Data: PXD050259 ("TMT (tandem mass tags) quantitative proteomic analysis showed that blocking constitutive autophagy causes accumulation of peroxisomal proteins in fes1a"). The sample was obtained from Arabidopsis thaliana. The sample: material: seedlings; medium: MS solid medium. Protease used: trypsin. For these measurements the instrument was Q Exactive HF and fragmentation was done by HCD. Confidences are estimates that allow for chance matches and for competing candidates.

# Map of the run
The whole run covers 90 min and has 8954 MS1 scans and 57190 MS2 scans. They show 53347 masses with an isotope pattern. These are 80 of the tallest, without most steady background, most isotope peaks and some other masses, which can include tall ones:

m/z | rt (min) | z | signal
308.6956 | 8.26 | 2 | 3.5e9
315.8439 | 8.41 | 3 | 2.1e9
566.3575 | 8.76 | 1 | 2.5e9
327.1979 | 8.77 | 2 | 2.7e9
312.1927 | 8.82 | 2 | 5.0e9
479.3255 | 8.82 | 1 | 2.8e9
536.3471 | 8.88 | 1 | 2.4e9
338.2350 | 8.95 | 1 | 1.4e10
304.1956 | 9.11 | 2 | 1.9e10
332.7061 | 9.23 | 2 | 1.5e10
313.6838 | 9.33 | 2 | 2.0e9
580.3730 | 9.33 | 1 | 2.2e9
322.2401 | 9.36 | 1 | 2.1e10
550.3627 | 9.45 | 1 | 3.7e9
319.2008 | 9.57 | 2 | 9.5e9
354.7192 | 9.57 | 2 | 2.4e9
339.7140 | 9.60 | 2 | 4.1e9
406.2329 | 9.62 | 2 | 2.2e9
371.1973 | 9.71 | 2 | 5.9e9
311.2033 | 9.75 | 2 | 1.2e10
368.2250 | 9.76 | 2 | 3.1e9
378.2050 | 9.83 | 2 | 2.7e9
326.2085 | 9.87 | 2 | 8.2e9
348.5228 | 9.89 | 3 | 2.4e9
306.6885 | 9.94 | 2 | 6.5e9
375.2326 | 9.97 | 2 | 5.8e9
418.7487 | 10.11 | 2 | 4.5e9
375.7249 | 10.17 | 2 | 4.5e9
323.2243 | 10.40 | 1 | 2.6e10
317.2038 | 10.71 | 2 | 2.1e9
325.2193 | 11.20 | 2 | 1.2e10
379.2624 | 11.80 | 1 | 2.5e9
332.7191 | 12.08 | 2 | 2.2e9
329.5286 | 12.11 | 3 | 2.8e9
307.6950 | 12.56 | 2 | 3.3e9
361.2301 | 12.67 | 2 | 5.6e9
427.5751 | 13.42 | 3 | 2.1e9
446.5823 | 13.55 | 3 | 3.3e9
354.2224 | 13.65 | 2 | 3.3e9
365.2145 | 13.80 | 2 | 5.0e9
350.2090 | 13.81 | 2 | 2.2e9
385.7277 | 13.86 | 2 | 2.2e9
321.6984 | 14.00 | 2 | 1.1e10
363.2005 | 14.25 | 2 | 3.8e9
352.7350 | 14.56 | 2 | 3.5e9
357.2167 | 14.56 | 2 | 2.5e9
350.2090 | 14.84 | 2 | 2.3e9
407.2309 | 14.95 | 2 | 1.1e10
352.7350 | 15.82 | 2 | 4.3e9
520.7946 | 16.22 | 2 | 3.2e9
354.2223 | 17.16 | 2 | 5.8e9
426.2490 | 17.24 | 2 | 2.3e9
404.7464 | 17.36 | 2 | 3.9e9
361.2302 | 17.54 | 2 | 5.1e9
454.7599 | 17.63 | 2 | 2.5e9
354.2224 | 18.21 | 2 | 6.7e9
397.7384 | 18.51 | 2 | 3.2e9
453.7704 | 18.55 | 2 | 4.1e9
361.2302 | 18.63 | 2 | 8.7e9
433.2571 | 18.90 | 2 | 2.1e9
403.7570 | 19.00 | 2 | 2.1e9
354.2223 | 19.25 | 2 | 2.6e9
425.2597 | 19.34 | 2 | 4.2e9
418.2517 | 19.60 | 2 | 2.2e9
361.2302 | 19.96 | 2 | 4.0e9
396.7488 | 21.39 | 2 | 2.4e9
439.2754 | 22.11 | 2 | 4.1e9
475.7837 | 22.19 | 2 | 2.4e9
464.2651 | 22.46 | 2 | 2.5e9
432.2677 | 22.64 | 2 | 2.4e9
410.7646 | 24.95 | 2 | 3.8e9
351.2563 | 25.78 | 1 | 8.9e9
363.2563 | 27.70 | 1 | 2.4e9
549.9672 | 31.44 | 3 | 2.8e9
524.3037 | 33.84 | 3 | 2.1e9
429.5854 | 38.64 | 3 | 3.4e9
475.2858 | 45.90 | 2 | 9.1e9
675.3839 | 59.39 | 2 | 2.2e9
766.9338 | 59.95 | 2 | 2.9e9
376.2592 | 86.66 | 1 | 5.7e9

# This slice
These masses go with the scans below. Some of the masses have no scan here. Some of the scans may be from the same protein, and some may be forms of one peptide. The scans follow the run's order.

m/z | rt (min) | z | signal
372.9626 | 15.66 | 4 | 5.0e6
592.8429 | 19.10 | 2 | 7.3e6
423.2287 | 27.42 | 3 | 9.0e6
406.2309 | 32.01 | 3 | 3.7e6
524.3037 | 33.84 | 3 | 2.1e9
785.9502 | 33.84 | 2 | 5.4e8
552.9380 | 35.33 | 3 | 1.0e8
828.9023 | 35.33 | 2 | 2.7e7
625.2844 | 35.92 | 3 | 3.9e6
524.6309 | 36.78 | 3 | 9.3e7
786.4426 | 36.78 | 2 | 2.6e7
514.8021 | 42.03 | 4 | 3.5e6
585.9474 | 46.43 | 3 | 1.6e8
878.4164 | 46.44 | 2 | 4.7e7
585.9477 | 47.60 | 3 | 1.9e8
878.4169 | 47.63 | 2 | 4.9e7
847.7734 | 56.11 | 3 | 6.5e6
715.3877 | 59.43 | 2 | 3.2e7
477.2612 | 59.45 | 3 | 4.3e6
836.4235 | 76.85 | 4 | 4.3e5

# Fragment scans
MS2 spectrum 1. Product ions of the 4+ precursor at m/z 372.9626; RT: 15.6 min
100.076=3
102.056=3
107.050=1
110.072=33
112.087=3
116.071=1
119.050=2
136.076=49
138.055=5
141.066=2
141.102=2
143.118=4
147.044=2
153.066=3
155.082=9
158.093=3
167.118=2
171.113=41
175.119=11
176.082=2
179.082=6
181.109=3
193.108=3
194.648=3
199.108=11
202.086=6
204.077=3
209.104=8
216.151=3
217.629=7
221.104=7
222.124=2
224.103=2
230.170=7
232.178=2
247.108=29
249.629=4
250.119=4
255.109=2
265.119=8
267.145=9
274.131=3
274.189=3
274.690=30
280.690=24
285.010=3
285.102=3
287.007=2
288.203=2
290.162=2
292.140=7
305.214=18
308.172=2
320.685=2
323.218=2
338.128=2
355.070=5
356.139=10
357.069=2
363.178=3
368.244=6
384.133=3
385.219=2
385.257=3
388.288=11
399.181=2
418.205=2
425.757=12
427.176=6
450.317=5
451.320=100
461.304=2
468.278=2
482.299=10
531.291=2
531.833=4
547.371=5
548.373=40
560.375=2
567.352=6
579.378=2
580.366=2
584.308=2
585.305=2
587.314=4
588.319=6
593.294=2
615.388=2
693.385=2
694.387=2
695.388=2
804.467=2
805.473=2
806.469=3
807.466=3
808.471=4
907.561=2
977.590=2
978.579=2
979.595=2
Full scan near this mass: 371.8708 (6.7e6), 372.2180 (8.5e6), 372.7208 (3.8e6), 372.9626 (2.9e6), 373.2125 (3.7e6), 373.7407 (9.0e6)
Leading candidate: AM(+15.99)HAVIDRQK(+304.21) (99%)
Source protein: Ribulose bisphosphate carboxylase large chain (rbcL, O03042)
Peak labels:
y1+: 451.320
immonium H: 110.072
tag ion: 305.214
y4++: 425.757
y5++: 482.299
b3+: 356.139
b2-CH4SO+: 155.082
b3-CH4SO+: 292.140
y3++: 368.244
y7++: 567.352
b4+: 427.176
y6++: 531.833
immonium R-NH3: 112.087
b4-CH4SO+: 363.178
internal-HAV: 308.172
internal-IDR: 385.219
b3-H2O+: 338.128
a4+: 399.181
y2+: 579.378

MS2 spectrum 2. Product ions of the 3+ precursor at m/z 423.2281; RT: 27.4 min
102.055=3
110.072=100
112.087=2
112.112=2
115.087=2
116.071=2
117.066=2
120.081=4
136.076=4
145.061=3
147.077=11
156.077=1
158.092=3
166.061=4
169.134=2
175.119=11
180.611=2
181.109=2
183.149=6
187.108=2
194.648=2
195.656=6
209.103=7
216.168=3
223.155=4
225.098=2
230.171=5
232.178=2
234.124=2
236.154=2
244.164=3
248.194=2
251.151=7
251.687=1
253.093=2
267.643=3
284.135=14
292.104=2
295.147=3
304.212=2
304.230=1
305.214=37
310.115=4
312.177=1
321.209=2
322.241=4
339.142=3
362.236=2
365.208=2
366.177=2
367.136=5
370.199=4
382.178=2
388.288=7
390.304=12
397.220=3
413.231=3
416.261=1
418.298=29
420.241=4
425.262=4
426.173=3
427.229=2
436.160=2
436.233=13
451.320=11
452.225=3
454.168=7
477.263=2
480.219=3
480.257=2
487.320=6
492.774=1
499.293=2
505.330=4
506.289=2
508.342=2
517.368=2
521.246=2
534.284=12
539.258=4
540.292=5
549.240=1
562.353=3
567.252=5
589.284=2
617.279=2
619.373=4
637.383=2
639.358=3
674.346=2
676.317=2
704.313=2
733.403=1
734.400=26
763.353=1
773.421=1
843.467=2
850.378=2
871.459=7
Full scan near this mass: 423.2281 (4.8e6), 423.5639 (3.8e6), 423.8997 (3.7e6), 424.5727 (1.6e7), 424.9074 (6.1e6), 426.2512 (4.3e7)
Leading candidate: (+304.21)-LSGGDHIHAG (99%)
Source protein: Ribulose bisphosphate carboxylase large chain (rbcL, O03042)
Peak labels:
immonium H: 110.072
tag ion: 305.214
b1+: 418.298
b5+: 734.400
y3+: 284.135
b6++: 436.233
y5+: 534.284
a1+: 390.304
y2+: 147.077
internal-HA: 209.103
internal-HI: 251.151
b6+: 871.459
b2-H2O+: 487.320
internal-GGDH: 367.136
b2+: 505.330
internal-HI-CO: 223.155
internal-GDH: 310.115
b4+: 619.373
b3+: 562.353
y4+: 397.220
y5++: 267.643
internal-SG: 145.061
y9+: 850.378
internal-DHI: 366.177
internal-DH-CO: 225.098
internal-DH: 253.093
internal-SG-CO: 117.066
a6+: 843.467
b6-H2O++: 427.229
y8++: 382.178
internal-HA-CO: 181.109
b7++: 492.774
y8+: 763.353

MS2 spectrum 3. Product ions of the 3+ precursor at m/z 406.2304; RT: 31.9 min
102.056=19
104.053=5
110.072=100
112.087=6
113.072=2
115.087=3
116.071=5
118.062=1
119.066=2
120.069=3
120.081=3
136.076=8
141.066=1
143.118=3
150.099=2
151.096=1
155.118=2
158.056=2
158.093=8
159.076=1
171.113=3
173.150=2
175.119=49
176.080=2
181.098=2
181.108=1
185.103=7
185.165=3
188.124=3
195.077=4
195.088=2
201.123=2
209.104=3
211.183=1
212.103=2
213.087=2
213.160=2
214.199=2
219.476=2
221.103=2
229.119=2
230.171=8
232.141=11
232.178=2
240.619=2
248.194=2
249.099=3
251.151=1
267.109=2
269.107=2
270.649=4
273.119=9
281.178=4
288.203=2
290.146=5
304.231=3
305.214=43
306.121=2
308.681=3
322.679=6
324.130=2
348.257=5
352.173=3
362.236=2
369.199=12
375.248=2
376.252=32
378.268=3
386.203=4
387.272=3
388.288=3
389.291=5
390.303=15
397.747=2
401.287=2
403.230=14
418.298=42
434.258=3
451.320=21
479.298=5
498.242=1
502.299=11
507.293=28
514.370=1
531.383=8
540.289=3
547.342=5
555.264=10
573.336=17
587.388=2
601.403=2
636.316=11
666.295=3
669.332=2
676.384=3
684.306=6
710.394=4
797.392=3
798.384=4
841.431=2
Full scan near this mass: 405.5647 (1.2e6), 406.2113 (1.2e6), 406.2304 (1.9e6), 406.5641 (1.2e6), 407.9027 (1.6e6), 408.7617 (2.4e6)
Leading candidate: (+304.21)-AMHAVIDR (99%)
Source protein: Ribulose bisphosphate carboxylase large chain (rbcL, O03042)
Peak labels:
immonium H: 110.072
y1+: 175.119
tag ion: 305.214
b1+: 376.252
b2+: 507.293
y5+: 573.336
y3+: 403.230
y4+: 502.299
y2-NH3+: 273.119
y1-NH3+: 158.093
b3++: 322.679
immonium R-NH3: 112.087
a1+: 348.257
immonium M: 104.053
a2+: 479.298
y2+: 290.146
y3-NH3+: 386.203
y6+: 710.394
internal-HA: 209.104
internal-AV: 171.113
internal-AV-CO: 143.118
internal-VI-CO: 185.165
internal-ID-CO: 201.123
y7+: 841.431
internal-ID: 229.119
internal-VI: 213.160
internal-MH: 269.107
internal-HA-CO: 181.108

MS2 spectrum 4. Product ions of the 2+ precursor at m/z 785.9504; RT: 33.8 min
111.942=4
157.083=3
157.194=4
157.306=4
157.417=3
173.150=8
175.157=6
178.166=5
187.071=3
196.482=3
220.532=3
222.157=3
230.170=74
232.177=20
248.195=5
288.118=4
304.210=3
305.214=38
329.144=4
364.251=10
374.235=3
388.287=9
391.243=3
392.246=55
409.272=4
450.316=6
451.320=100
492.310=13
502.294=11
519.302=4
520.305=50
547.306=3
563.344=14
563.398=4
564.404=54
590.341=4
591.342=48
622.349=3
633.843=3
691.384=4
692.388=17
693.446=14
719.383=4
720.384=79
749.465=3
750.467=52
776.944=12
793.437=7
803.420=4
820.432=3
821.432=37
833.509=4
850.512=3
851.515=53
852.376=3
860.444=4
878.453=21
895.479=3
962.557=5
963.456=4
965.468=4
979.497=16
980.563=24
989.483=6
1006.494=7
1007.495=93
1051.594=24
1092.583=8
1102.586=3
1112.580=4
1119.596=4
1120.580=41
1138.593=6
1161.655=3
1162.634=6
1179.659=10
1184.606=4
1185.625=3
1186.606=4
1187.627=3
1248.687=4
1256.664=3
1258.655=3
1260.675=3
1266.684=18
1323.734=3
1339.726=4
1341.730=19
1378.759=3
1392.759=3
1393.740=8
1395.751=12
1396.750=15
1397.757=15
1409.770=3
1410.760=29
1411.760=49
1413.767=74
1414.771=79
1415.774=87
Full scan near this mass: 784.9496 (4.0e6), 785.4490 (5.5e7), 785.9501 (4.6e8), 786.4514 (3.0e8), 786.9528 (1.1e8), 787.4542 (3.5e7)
Leading candidate: (+304.21)-SQAETGEIK(+304.21) (99%)
Source protein: Ribulose bisphosphate carboxylase large chain (rbcL, O03042)
Peak labels:
y1+: 451.320
b7+: 1007.495
b4+: 720.384
b1+: 392.246
y2+: 564.404
y5+: 851.515
y4+: 750.467
b2+: 520.305
b3+: 591.342
b8+: 1120.580
tag ion: 305.214
b5+: 821.432
y7+: 1051.594
y6+: 980.563
b6+: 878.453
a4+: 692.388
a7+: 979.497
a3+: 563.344
y3+: 693.446
a2+: 492.310
prec-H2O++: 776.944
b2-H2O+: 502.294
a1+: 364.251
y8+: 1179.659
a8+: 1092.583
a5+: 793.437
b7-H2O+: 989.483
y8-NH3+: 1162.634
internal-ETG: 288.118
b6-H2O+: 860.444
b5-H2O+: 803.420
y5-H2O+: 833.509
internal-QAE: 329.144
internal-GE: 187.071

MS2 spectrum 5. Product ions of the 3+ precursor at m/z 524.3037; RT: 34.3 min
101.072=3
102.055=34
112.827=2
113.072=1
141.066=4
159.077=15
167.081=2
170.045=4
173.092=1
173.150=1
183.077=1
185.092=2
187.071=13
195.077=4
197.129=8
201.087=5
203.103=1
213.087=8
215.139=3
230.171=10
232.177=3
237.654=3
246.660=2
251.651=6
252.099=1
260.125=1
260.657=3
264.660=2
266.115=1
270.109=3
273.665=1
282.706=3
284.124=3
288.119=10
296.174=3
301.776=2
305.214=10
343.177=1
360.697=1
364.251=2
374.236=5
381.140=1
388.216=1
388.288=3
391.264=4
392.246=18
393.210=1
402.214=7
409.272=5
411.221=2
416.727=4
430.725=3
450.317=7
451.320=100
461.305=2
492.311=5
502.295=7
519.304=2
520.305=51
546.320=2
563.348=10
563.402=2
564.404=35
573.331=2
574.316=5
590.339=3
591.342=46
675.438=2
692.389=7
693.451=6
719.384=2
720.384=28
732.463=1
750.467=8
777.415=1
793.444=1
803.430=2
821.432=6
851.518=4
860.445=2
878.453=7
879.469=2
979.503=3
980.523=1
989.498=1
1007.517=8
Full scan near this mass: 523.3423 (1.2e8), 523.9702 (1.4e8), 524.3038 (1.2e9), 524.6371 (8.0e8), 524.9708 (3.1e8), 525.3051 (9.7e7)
The same neutral mass as scan 4, at another charge and at about the same time. Recurring here: scan 4's b4+, b5+, b6+, y1+, y2+, y3+, y4+ and y5+.
Leading candidate: (+304.21)-SQAETGEIK(+304.21) (99%)
Source protein: Ribulose bisphosphate carboxylase large chain (rbcL, O03042)
Peak labels:
y1+: 451.320
b2+: 520.305
b3+: 591.342
y2+: 564.404
immonium E: 102.055
b4+: 720.384
b1+: 392.246
internal-TG: 159.077
internal-GE: 187.071
a3+: 563.348
internal-ETG: 288.119
tag ion: 305.214
y4+: 750.467
b2-H2O+: 502.295
b6+: 878.453
a4+: 692.389
y3+: 693.451
b5+: 821.432
a2+: 492.311
internal-AE: 201.087
b3-NH3+: 574.316
internal-TG-H2O: 141.066
y5+: 851.518
y2++: 282.706
internal-ETG-H2O: 270.109
immonium Q: 101.072
b6-H2O+: 860.445
a1+: 364.251
b3-H2O+: 573.331
y3-H2O+: 675.438
internal-AE-CO: 173.092
internal-AE-H2O: 183.077
y4-H2O+: 732.463

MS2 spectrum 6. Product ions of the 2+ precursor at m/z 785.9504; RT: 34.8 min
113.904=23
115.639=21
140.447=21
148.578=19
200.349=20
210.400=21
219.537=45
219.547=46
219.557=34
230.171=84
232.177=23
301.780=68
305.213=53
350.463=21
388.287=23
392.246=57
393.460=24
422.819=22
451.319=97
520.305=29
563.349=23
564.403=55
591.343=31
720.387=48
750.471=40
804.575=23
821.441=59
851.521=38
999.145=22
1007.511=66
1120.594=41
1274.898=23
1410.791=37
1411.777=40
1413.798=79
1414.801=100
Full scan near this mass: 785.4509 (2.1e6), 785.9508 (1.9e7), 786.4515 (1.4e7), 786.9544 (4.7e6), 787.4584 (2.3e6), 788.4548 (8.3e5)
Same precursor as scan 4. Shared peaks include that scan's b4+, b5+, b7+, b8+, y1+, y2+, y4+ and y5+.
Leading candidate: (+304.21)-SQAETGEIK(+304.21) (99%)
Source protein: Ribulose bisphosphate carboxylase large chain (rbcL, O03042)
Peak labels:
y1+: 451.319
b7+: 1007.511
b5+: 821.441
b1+: 392.246
y2+: 564.403
tag ion: 305.213
b4+: 720.387
b8+: 1120.594
y4+: 750.471
y5+: 851.521
b3+: 591.343
b2+: 520.305
a3+: 563.349

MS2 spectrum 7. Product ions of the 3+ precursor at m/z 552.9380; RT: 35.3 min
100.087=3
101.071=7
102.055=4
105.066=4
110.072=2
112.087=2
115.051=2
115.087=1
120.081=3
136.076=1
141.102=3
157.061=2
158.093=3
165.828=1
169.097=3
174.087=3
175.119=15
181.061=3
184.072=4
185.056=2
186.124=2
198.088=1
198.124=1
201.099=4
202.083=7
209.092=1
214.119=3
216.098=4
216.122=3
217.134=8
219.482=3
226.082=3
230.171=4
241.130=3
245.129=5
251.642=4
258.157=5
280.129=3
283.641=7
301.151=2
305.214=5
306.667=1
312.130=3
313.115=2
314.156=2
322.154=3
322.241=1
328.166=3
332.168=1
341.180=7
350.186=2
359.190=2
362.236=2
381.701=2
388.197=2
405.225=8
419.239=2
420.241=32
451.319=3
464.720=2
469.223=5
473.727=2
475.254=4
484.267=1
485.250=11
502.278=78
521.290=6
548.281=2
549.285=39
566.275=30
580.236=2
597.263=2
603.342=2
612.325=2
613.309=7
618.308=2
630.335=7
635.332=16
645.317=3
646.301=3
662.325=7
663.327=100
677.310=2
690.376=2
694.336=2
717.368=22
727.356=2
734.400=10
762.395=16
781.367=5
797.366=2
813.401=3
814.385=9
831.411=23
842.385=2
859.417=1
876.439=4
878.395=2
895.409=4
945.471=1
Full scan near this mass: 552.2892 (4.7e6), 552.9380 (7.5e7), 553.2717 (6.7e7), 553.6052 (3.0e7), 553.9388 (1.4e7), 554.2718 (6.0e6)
Leading candidate: (+304.21)-DENVNSQPFM(+15.99)R (99%)
Source protein: Ribulose bisphosphate carboxylase large chain (rbcL, O03042) (or a close relative)
Peak labels:
b3+: 663.327
y4-CH4SO+: 502.278
b2+: 549.285
b1+: 420.241
y4+: 566.275
y7-CH4SO+: 831.411
y6-CH4SO+: 717.368
b4+: 762.395
a3+: 635.332
y1+: 175.119
a4+: 734.400
y3-CH4SO+: 405.225
internal-PF-CO: 217.134
immonium Q: 101.071
y4++: 283.641
internal-NS: 202.083
y5-CH4SO+: 630.335
a2+: 521.290
internal-PF: 245.129
tag ion: 305.214
y3+: 469.223
y2-CH4SO+: 258.157
y6+: 781.367
immonium E: 102.055
internal-SQ: 216.098
y4-CH4SO++: 251.642
y7+: 895.409
b5+: 876.439
internal-NS-H2O: 184.072
b3-NH3+: 646.301
internal-NV: 214.119
y1-NH3+: 158.093
immonium F: 120.081
b3-H2O+: 645.317
y2+: 322.154
internal-NS-CO: 174.087
y5+: 694.336
y5-NH3+: 677.310
internal-NV-CO: 186.124
immonium R-NH3: 112.087
internal-VNS: 301.151
internal-SQ-H2O: 198.088
b5-NH3+: 859.417

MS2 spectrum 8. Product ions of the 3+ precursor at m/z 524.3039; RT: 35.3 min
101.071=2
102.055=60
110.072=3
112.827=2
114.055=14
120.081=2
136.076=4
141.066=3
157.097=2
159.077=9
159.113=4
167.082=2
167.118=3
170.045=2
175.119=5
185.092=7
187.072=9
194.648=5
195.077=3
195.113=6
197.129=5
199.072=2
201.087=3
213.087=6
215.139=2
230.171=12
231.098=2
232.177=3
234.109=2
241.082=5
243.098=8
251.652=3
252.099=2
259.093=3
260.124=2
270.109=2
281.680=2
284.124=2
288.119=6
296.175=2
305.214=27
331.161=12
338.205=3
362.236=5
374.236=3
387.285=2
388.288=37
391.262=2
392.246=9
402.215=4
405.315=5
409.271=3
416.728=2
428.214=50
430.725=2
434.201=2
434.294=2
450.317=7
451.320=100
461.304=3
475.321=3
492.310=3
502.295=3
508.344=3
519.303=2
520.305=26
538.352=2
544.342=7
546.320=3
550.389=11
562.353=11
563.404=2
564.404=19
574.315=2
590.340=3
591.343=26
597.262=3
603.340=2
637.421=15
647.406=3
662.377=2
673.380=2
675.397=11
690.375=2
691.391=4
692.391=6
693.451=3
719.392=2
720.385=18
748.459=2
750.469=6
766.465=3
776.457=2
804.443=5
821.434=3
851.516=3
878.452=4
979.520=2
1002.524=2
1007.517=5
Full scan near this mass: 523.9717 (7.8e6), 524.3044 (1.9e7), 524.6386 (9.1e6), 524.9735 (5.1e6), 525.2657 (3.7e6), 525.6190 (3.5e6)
Same precursor as scan 5. The peaks in common include that scan's b4+, b5+, b6+, y1+, y2+, y3+, y4+ and y5+.
Leading candidate: (+304.21)-SQAETGEIK(+304.21) (99%)
Source protein: Ribulose bisphosphate carboxylase large chain (rbcL, O03042)
Peak labels:
y1+: 451.320
immonium E: 102.055
tag ion: 305.214
b3+: 591.343
b2+: 520.305
y2+: 564.404
b4+: 720.385
b1+: 392.246
y4+: 750.469
internal-ETG: 288.119
a4+: 692.391
b6+: 878.452
y3+: 693.451
b2-H2O+: 502.295
a2+: 492.310
b5+: 821.434
y5+: 851.516
immonium Q: 101.071
internal-ETG-H2O: 270.109
b3-NH3+: 574.315
y1-NH3+: 434.294
Probably co-isolated: (+304.21)-GPSGSPWYGSDR (3+), giving y1+ 175.119, y4+ 434.201, b3+ 546.320, y5+ 597.262, b4+ 603.340, b5+ 690.375

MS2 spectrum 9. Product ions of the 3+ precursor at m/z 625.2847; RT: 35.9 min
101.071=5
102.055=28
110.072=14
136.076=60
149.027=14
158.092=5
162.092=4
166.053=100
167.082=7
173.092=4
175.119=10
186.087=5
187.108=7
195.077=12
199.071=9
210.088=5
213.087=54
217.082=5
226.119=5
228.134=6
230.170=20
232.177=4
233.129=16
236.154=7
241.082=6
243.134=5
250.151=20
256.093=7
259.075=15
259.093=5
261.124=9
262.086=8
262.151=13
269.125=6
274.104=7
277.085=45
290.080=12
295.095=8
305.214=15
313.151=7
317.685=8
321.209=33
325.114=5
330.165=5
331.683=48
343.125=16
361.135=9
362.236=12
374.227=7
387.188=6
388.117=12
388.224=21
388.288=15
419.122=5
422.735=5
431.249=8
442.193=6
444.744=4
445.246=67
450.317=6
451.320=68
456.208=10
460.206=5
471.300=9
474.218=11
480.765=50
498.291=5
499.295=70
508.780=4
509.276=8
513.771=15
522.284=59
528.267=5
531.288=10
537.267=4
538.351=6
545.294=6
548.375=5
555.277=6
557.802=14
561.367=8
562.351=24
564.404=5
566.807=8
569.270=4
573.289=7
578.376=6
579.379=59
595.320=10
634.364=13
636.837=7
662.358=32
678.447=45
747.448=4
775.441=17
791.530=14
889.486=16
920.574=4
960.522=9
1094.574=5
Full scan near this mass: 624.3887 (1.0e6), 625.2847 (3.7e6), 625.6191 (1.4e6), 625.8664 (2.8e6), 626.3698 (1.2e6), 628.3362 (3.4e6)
Leading candidate: (+304.21)-GHYLNATAGTC(+57.02)EEM(+15.99) (99%)
Source protein: Ribulose bisphosphate carboxylase large chain (rbcL, O03042) (or a close relative)
Peak labels:
y1+: 166.053
b2+: 499.295
b5++: 445.246
immonium Y: 136.076
b7-H2O++: 522.284
b6++: 480.765
b3++: 331.683
y2-H2O+: 277.085
b3+: 662.358
immonium E: 102.055
b4++: 388.224
b2++: 250.151
b4+: 775.441
b5+: 889.486
tag ion: 305.214
immonium H: 110.072
b8-H2O++: 557.802
a3+: 634.364
internal-C(+57.02)E: 290.080
b1+: 362.236
b7++: 531.288
b9++: 595.320
a2+: 471.300
b6+: 960.522
y2+: 295.095
b8++: 566.807
internal-TC(+57.02): 262.086
b10-H2O++: 636.837
internal-LN: 228.134
internal-EE-H2O: 241.082
internal-C(+57.02)EE: 419.122
internal-NA-CO: 158.092
internal-NA: 186.087
internal-EE: 259.093
a4+: 747.448
internal-AT: 173.092

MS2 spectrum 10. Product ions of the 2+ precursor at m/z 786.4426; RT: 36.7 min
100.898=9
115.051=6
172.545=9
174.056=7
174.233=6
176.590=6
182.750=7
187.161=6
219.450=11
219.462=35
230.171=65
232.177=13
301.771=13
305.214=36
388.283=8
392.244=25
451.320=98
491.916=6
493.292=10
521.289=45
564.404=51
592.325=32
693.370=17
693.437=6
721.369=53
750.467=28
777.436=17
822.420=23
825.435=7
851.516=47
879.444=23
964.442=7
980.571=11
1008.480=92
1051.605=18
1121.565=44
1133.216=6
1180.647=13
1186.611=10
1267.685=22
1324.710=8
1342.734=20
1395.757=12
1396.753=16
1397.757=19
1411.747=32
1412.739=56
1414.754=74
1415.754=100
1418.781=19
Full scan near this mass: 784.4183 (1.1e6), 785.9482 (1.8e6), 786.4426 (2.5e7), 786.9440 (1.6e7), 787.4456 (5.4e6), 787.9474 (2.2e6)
Relative to scan 8, this peptide measures about 0.98 Da heavier. The peaks in common include scan 8's b1+, y1+, y2+, y4+ and y5+. Moved by the same mass: that scan's b2+ to 521.289, b3+ to 592.325, b4+ to 721.369, b5+ to 822.420, b6+ to 879.444.
Leading candidate: (+304.21)-SQ(+0.98)AETGEIK(+304.21) (99%)
Source protein: Ribulose bisphosphate carboxylase large chain (rbcL, O03042)
Peak labels:
y1+: 451.320
b7+: 1008.480
b4+: 721.369
y2+: 564.404
y5+: 851.516
b2+: 521.289
b8+: 1121.565
tag ion: 305.214
b3+: 592.325
y4+: 750.467
b1+: 392.244
b6+: 879.444
b5+: 822.420
y7+: 1051.605
prec-H2O++: 777.436
a4+: 693.370
y8+: 1180.647
a2+: 493.292

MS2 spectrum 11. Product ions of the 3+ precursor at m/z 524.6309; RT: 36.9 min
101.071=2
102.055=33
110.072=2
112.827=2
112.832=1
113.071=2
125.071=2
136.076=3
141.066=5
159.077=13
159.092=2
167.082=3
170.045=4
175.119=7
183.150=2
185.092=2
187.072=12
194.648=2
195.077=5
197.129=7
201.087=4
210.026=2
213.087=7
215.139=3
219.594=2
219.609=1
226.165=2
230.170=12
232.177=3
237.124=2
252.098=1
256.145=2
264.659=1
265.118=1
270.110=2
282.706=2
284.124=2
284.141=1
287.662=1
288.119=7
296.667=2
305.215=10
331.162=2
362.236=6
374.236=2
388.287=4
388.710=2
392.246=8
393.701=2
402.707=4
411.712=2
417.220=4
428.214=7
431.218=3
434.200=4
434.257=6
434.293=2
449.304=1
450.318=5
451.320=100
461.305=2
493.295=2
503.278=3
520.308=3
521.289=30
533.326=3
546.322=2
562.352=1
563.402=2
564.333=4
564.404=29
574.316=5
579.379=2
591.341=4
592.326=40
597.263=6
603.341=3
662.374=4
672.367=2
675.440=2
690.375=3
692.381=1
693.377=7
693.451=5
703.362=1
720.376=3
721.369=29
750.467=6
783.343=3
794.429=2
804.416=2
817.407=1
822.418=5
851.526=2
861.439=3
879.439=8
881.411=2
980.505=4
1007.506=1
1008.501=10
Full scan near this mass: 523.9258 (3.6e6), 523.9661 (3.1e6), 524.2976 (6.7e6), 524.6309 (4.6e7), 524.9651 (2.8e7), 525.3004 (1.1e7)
The same neutral mass as scan 10, in a different charge state and at about the same time. The peaks in common include scan 10's b2+, b3+, b4+, b5+, b6+, y1+, y2+ and y4+.
Leading candidate: (+304.21)-SQ(+0.98)AETGEIK(+304.21) (99%)
Source protein: Ribulose bisphosphate carboxylase large chain (rbcL, O03042)
Peak labels:
y1+: 451.320
b3+: 592.326
immonium E: 102.055
b2+: 521.289
b4+: 721.369
y2+: 564.404
internal-TG: 159.077
internal-GE: 187.072
tag ion: 305.215
b6+: 879.439
b1+: 392.246
internal-ETG: 288.119
a4+: 693.377
y4+: 750.467
b3-H2O+: 574.316
b5+: 822.418
y3+: 693.451
internal-TG-H2O: 141.066
a3+: 564.333
internal-Q(+0.98)A: 201.087
b2-H2O+: 503.278
internal-ETG-H2O: 270.110
a2+: 493.295
y2++: 282.706
y1++: 226.165
y1-NH3+: 434.293
y3-H2O+: 675.440
b4-H2O+: 703.362

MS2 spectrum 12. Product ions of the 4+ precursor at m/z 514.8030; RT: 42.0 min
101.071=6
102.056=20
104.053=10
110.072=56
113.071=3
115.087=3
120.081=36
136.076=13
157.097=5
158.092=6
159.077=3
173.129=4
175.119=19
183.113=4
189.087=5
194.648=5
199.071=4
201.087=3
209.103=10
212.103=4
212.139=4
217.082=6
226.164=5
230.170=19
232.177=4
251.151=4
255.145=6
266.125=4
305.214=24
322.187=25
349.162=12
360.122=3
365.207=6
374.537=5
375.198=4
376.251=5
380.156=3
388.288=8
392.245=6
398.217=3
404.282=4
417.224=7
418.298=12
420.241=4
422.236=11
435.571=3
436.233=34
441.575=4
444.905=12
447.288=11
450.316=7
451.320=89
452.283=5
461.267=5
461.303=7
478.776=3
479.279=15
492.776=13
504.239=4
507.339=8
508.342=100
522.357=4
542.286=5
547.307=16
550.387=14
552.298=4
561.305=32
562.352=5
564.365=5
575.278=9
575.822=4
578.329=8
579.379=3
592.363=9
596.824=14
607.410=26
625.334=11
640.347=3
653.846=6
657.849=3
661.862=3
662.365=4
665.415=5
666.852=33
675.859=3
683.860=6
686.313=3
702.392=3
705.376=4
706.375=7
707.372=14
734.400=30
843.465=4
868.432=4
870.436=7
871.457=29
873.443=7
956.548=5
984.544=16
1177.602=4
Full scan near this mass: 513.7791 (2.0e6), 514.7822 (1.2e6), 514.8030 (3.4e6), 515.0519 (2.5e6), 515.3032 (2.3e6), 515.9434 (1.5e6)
Relative to scan 2, the neutral mass is about 788.52 Da heavier. Recurring here: that scan's b1+, b3+, b5+, b6+, b6++ and b7++.
Leading candidate: (+304.21)-LSGGDHIHAGTVVGK(+304.21) (99%)
Source protein: Ribulose bisphosphate carboxylase large chain (rbcL, O03042)
Peak labels:
y2+: 508.342
y1+: 451.320
immonium H: 110.072
b6++: 436.233
b11-H2O++: 666.852
b8++: 561.305
b5+: 734.400
b6+: 871.457
y3+: 607.410
internal-IHA: 322.187
tag ion: 305.214
b7+: 984.544
b9++: 596.824
b7++: 492.776
b1+: 418.298
b10++: 625.334
internal-HA: 209.103
b10+++: 417.224
b3+: 562.352
y1++: 226.164
b8+++: 374.537
a7+: 956.548
internal-VG: 157.097
a6+: 843.465
internal-HI: 251.151
b8-H2O++: 552.298
internal-HAG: 266.125
b9+++: 398.217
internal-GT: 159.077
b11++: 675.859

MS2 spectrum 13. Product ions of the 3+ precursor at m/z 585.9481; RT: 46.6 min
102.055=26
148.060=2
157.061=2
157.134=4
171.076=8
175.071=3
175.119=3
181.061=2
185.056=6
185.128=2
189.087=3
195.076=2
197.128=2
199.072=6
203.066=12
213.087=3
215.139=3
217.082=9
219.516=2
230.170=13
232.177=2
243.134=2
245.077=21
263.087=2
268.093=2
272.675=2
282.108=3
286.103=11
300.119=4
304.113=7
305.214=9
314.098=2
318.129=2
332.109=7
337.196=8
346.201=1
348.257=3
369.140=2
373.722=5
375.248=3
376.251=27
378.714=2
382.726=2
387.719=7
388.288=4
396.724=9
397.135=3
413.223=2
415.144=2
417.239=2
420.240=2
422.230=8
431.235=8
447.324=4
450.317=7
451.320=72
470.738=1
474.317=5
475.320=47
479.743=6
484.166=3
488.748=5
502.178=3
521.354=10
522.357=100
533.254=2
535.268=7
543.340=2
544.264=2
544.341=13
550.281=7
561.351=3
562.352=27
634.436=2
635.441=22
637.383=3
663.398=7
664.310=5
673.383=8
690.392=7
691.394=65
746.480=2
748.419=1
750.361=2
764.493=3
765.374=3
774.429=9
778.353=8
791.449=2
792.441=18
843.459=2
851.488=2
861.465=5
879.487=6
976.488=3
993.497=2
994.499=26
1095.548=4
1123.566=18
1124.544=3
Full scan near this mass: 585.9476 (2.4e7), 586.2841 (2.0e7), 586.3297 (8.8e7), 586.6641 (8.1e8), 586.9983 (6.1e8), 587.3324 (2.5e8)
Leading candidate: (+304.21)-DDENVNSQPFMR (90%)
Source protein: Ribulose bisphosphate carboxylase large chain (rbcL, O03042) (or a close relative)
Peak labels:
immonium E: 102.055
tag ion: 305.214
b4+: 778.353
y4+: 550.281
b2+: 535.268
b3+: 664.310
y1+: 175.119
y6+: 765.374
b1+: 420.240
y4-NH3+: 533.254
a4+: 750.361
Probably co-isolated: (+304.21)-AVSETSDELAK(+304.21) (3+), giving y1+ 451.320, b2+ 475.320, y2+ 522.357, b3+ 562.352, y3+ 635.441, b4+ 691.394, b5+ 792.441, b7+ 994.499

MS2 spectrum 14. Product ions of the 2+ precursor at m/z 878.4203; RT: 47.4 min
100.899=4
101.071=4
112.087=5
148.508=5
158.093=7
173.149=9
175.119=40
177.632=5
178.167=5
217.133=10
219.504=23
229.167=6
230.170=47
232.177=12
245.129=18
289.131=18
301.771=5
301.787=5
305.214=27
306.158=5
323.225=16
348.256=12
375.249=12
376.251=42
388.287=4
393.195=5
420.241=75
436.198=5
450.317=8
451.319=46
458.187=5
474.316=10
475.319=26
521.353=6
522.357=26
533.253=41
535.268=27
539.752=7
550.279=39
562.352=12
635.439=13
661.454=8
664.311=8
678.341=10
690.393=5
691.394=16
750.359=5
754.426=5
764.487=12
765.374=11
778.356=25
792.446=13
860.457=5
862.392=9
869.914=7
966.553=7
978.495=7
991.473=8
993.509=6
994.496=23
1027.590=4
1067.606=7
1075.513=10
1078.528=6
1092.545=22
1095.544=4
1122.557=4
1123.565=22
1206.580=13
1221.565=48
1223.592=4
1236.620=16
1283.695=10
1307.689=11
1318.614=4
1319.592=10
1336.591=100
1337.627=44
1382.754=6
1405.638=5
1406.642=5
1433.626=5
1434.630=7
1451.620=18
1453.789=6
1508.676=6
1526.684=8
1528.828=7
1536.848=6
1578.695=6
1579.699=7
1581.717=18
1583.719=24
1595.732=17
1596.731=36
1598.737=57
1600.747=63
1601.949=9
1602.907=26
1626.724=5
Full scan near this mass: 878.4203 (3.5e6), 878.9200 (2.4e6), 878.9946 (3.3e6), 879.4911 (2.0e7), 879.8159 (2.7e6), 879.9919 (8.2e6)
The same neutral mass as scan 13, at another charge. Recurring here: scan 13's b1+, b2+, b3+, b4+, y1+, y4+ and y6+.
Leading candidate: (+304.21)-DDENVNSQPFMR (99%)
Source protein: Ribulose bisphosphate carboxylase large chain (rbcL, O03042) (or a close relative)
Peak labels:
y11+: 1336.591
b1+: 420.241
y10+: 1221.565
y4-NH3+: 533.253
y1+: 175.119
y4+: 550.279
b2+: 535.268
tag ion: 305.214
b4+: 778.356
y2-NH3+: 289.131
b11+: 1581.717
y6+: 765.374
y5+: 678.341
y9-NH3+: 1075.513
y7-NH3+: 862.392
b6+: 991.473
b3+: 664.311
y1-NH3+: 158.093
prec-NH3++: 869.914
y8+: 978.495
y3-NH3+: 436.198
immonium R-NH3: 112.087
a4+: 750.359
internal-DENV: 458.187
y2+: 306.158
immonium Q: 101.071

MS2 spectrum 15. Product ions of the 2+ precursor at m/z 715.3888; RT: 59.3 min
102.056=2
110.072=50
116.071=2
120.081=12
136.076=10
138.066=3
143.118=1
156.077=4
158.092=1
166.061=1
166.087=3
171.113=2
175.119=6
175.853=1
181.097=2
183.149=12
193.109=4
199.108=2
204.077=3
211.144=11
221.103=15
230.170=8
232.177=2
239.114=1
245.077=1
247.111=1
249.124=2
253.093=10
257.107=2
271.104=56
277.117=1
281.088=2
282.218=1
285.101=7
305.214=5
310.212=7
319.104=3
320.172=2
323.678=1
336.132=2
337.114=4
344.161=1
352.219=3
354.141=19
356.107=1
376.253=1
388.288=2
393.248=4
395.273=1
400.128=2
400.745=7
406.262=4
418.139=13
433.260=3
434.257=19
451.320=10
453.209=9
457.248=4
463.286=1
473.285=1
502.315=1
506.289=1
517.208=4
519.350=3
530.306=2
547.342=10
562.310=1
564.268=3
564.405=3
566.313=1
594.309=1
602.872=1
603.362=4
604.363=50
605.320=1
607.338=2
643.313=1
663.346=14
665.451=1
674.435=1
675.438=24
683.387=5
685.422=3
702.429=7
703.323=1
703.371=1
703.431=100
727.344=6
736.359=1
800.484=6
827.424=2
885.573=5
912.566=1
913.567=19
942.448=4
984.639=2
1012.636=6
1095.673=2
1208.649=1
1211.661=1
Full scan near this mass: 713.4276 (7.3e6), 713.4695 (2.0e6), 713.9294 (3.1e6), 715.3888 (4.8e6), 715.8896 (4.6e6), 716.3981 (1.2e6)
Leading candidate: (+304.21)-ELGVPIVM(+15.99)HD (99%)
Source protein: Ribulose bisphosphate carboxylase large chain (rbcL, O03042) (or a close relative)
Peak labels:
b4+: 703.431
y2+: 271.104
immonium H: 110.072
b3+: 604.363
a4+: 675.438
y3-CH4SO+: 354.141
b6+: 913.567
b1+: 434.257
y6-CH4SO+: 663.346
y3+: 418.139
internal-PI-CO: 183.149
internal-PI: 211.144
b2+: 547.342
y2-H2O+: 253.093
y4-CH4SO+: 453.209
internal-VPI: 310.212
internal-M(+15.99)H: 285.101
b7+: 1012.636
b5+: 800.484
y6+: 727.344
a6+: 885.573
prec-CH4SO++: 683.387
tag ion: 305.214
internal-PIVM(+15.99): 457.248
y4+: 517.208
a1+: 406.262
a2+: 519.350
b4-H2O+: 685.422
internal-M(+15.99)H-CO: 257.107
b8-CH4SO+: 1095.673
a7+: 984.639
immonium E: 102.056
internal-LG: 171.113
y3-H2O+: 400.128
internal-VM(+15.99): 247.111
internal-PIVM(+15.99)H: 594.309
internal-LG-CO: 143.118

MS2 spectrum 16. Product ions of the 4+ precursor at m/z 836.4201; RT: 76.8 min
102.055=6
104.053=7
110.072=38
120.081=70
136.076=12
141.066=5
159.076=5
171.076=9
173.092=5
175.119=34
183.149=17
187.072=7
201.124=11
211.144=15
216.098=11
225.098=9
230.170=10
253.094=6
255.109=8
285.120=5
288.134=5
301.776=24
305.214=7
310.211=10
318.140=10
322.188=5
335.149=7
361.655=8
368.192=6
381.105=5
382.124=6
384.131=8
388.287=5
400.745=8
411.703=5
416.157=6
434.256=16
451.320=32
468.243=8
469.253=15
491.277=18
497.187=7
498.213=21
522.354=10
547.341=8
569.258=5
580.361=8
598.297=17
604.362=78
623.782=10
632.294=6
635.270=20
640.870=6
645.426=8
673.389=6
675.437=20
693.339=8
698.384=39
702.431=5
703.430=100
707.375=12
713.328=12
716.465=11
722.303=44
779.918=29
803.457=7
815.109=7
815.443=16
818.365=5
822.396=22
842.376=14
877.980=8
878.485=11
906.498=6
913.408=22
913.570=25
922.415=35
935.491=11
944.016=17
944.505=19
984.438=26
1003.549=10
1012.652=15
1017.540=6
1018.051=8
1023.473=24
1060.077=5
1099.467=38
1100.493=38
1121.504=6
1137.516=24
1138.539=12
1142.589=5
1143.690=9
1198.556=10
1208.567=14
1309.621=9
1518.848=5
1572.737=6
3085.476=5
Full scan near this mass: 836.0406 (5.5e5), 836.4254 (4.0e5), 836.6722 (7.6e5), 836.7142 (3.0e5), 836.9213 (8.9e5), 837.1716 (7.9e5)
Against scan 15, the neutral mass is about 1912.89 Da heavier. Shared peaks include scan 15's b1+, b2+, b3+, b4+ and b6+.
Leading candidate: (+304.21)-ELGVPIVMHDYLTGGFTANTSLSHYC(+57.02)R (99%)
Source protein: Ribulose bisphosphate carboxylase large chain (rbcL, O03042)
Peak labels:
b4+: 703.430
b3+: 604.362
immonium F: 120.081
y5+: 722.303
b10++: 698.384
immonium H: 110.072
y19++: 1100.493
y7+: 922.415
y1+: 175.119
b11++: 779.918
b6+: 913.570
y9+: 1137.516
y8+: 1023.473
y3+: 498.213
y4+: 635.270
a4+: 675.437
internal-PI-CO: 183.149
b15++: 944.016
b1+: 434.256
internal-PI: 211.144
immonium Y: 136.076
internal-NT: 216.098
b13-H2O++ isotope: 878.485
internal-SL: 201.124
internal-VPI: 310.211
y4++: 318.140
b8+: 1143.690
internal-SH: 225.098
internal-MHD: 384.131
b2+: 547.341
b16++ isotope: 1018.051
y5++: 361.655
b13-H2O++: 877.980
internal-PIVMHD: 693.339
tag ion: 305.214
y2+: 335.149
immonium M: 104.053
internal-HDY: 416.157
b9++: 640.870
immonium E: 102.055
b14-H2O++: 906.498
b16++: 1017.540
internal-HD: 253.094
internal-TG: 159.076
internal-TG-H2O: 141.066
y9++: 569.258
internal-TA: 173.092
y6-NH3+: 818.365

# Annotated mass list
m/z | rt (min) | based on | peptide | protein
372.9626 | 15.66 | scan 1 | AM(+15.99)HAVIDRQK(+304.21) | rbcL
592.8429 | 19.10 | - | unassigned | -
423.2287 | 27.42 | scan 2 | (+304.21)-LSGGDHIHAG | rbcL
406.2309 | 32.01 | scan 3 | (+304.21)-AMHAVIDR | rbcL
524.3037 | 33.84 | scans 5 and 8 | (+304.21)-SQAETGEIK(+304.21) | rbcL
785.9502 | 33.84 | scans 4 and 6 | (+304.21)-SQAETGEIK(+304.21) | rbcL
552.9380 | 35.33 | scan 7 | (+304.21)-DENVNSQPFM(+15.99)R | rbcL (or a close relative)
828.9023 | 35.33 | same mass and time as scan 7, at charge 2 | (+304.21)-DENVNSQPFM(+15.99)R | rbcL (or a close relative)
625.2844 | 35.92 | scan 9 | (+304.21)-GHYLNATAGTC(+57.02)EEM(+15.99) | rbcL (or a close relative)
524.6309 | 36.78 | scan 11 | (+304.21)-SQ(+0.98)AETGEIK(+304.21) | rbcL
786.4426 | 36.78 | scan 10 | (+304.21)-SQ(+0.98)AETGEIK(+304.21) | rbcL
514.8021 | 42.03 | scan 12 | (+304.21)-LSGGDHIHAGTVVGK(+304.21) | rbcL
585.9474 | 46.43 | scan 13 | (+304.21)-DDENVNSQPFMR | rbcL (or a close relative)
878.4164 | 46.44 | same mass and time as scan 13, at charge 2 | (+304.21)-DDENVNSQPFMR | rbcL (or a close relative)
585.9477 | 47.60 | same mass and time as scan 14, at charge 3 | (+304.21)-DDENVNSQPFMR | rbcL (or a close relative)
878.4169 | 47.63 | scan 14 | (+304.21)-DDENVNSQPFMR | rbcL (or a close relative)
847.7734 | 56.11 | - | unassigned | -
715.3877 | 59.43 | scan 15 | (+304.21)-ELGVPIVM(+15.99)HD | rbcL (or a close relative)
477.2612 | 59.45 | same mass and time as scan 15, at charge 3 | (+304.21)-ELGVPIVM(+15.99)HD | rbcL (or a close relative)
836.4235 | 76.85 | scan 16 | (+304.21)-ELGVPIVMHDYLTGGFTANTSLSHYC(+57.02)R | rbcL

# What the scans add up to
- Scans 1, 2, 3, 4, 5, 6, 7, 8, 9, 10, 11, 12, 13, 14, 15 and 16: 10 peptides of Ribulose bisphosphate carboxylase large chain (rbcL, O03042). These scans cover residues 202-213, 228-250, 259-285, 296-305 and 320-334 of its 479 residues. 4 of the peptides could also come from a close relative.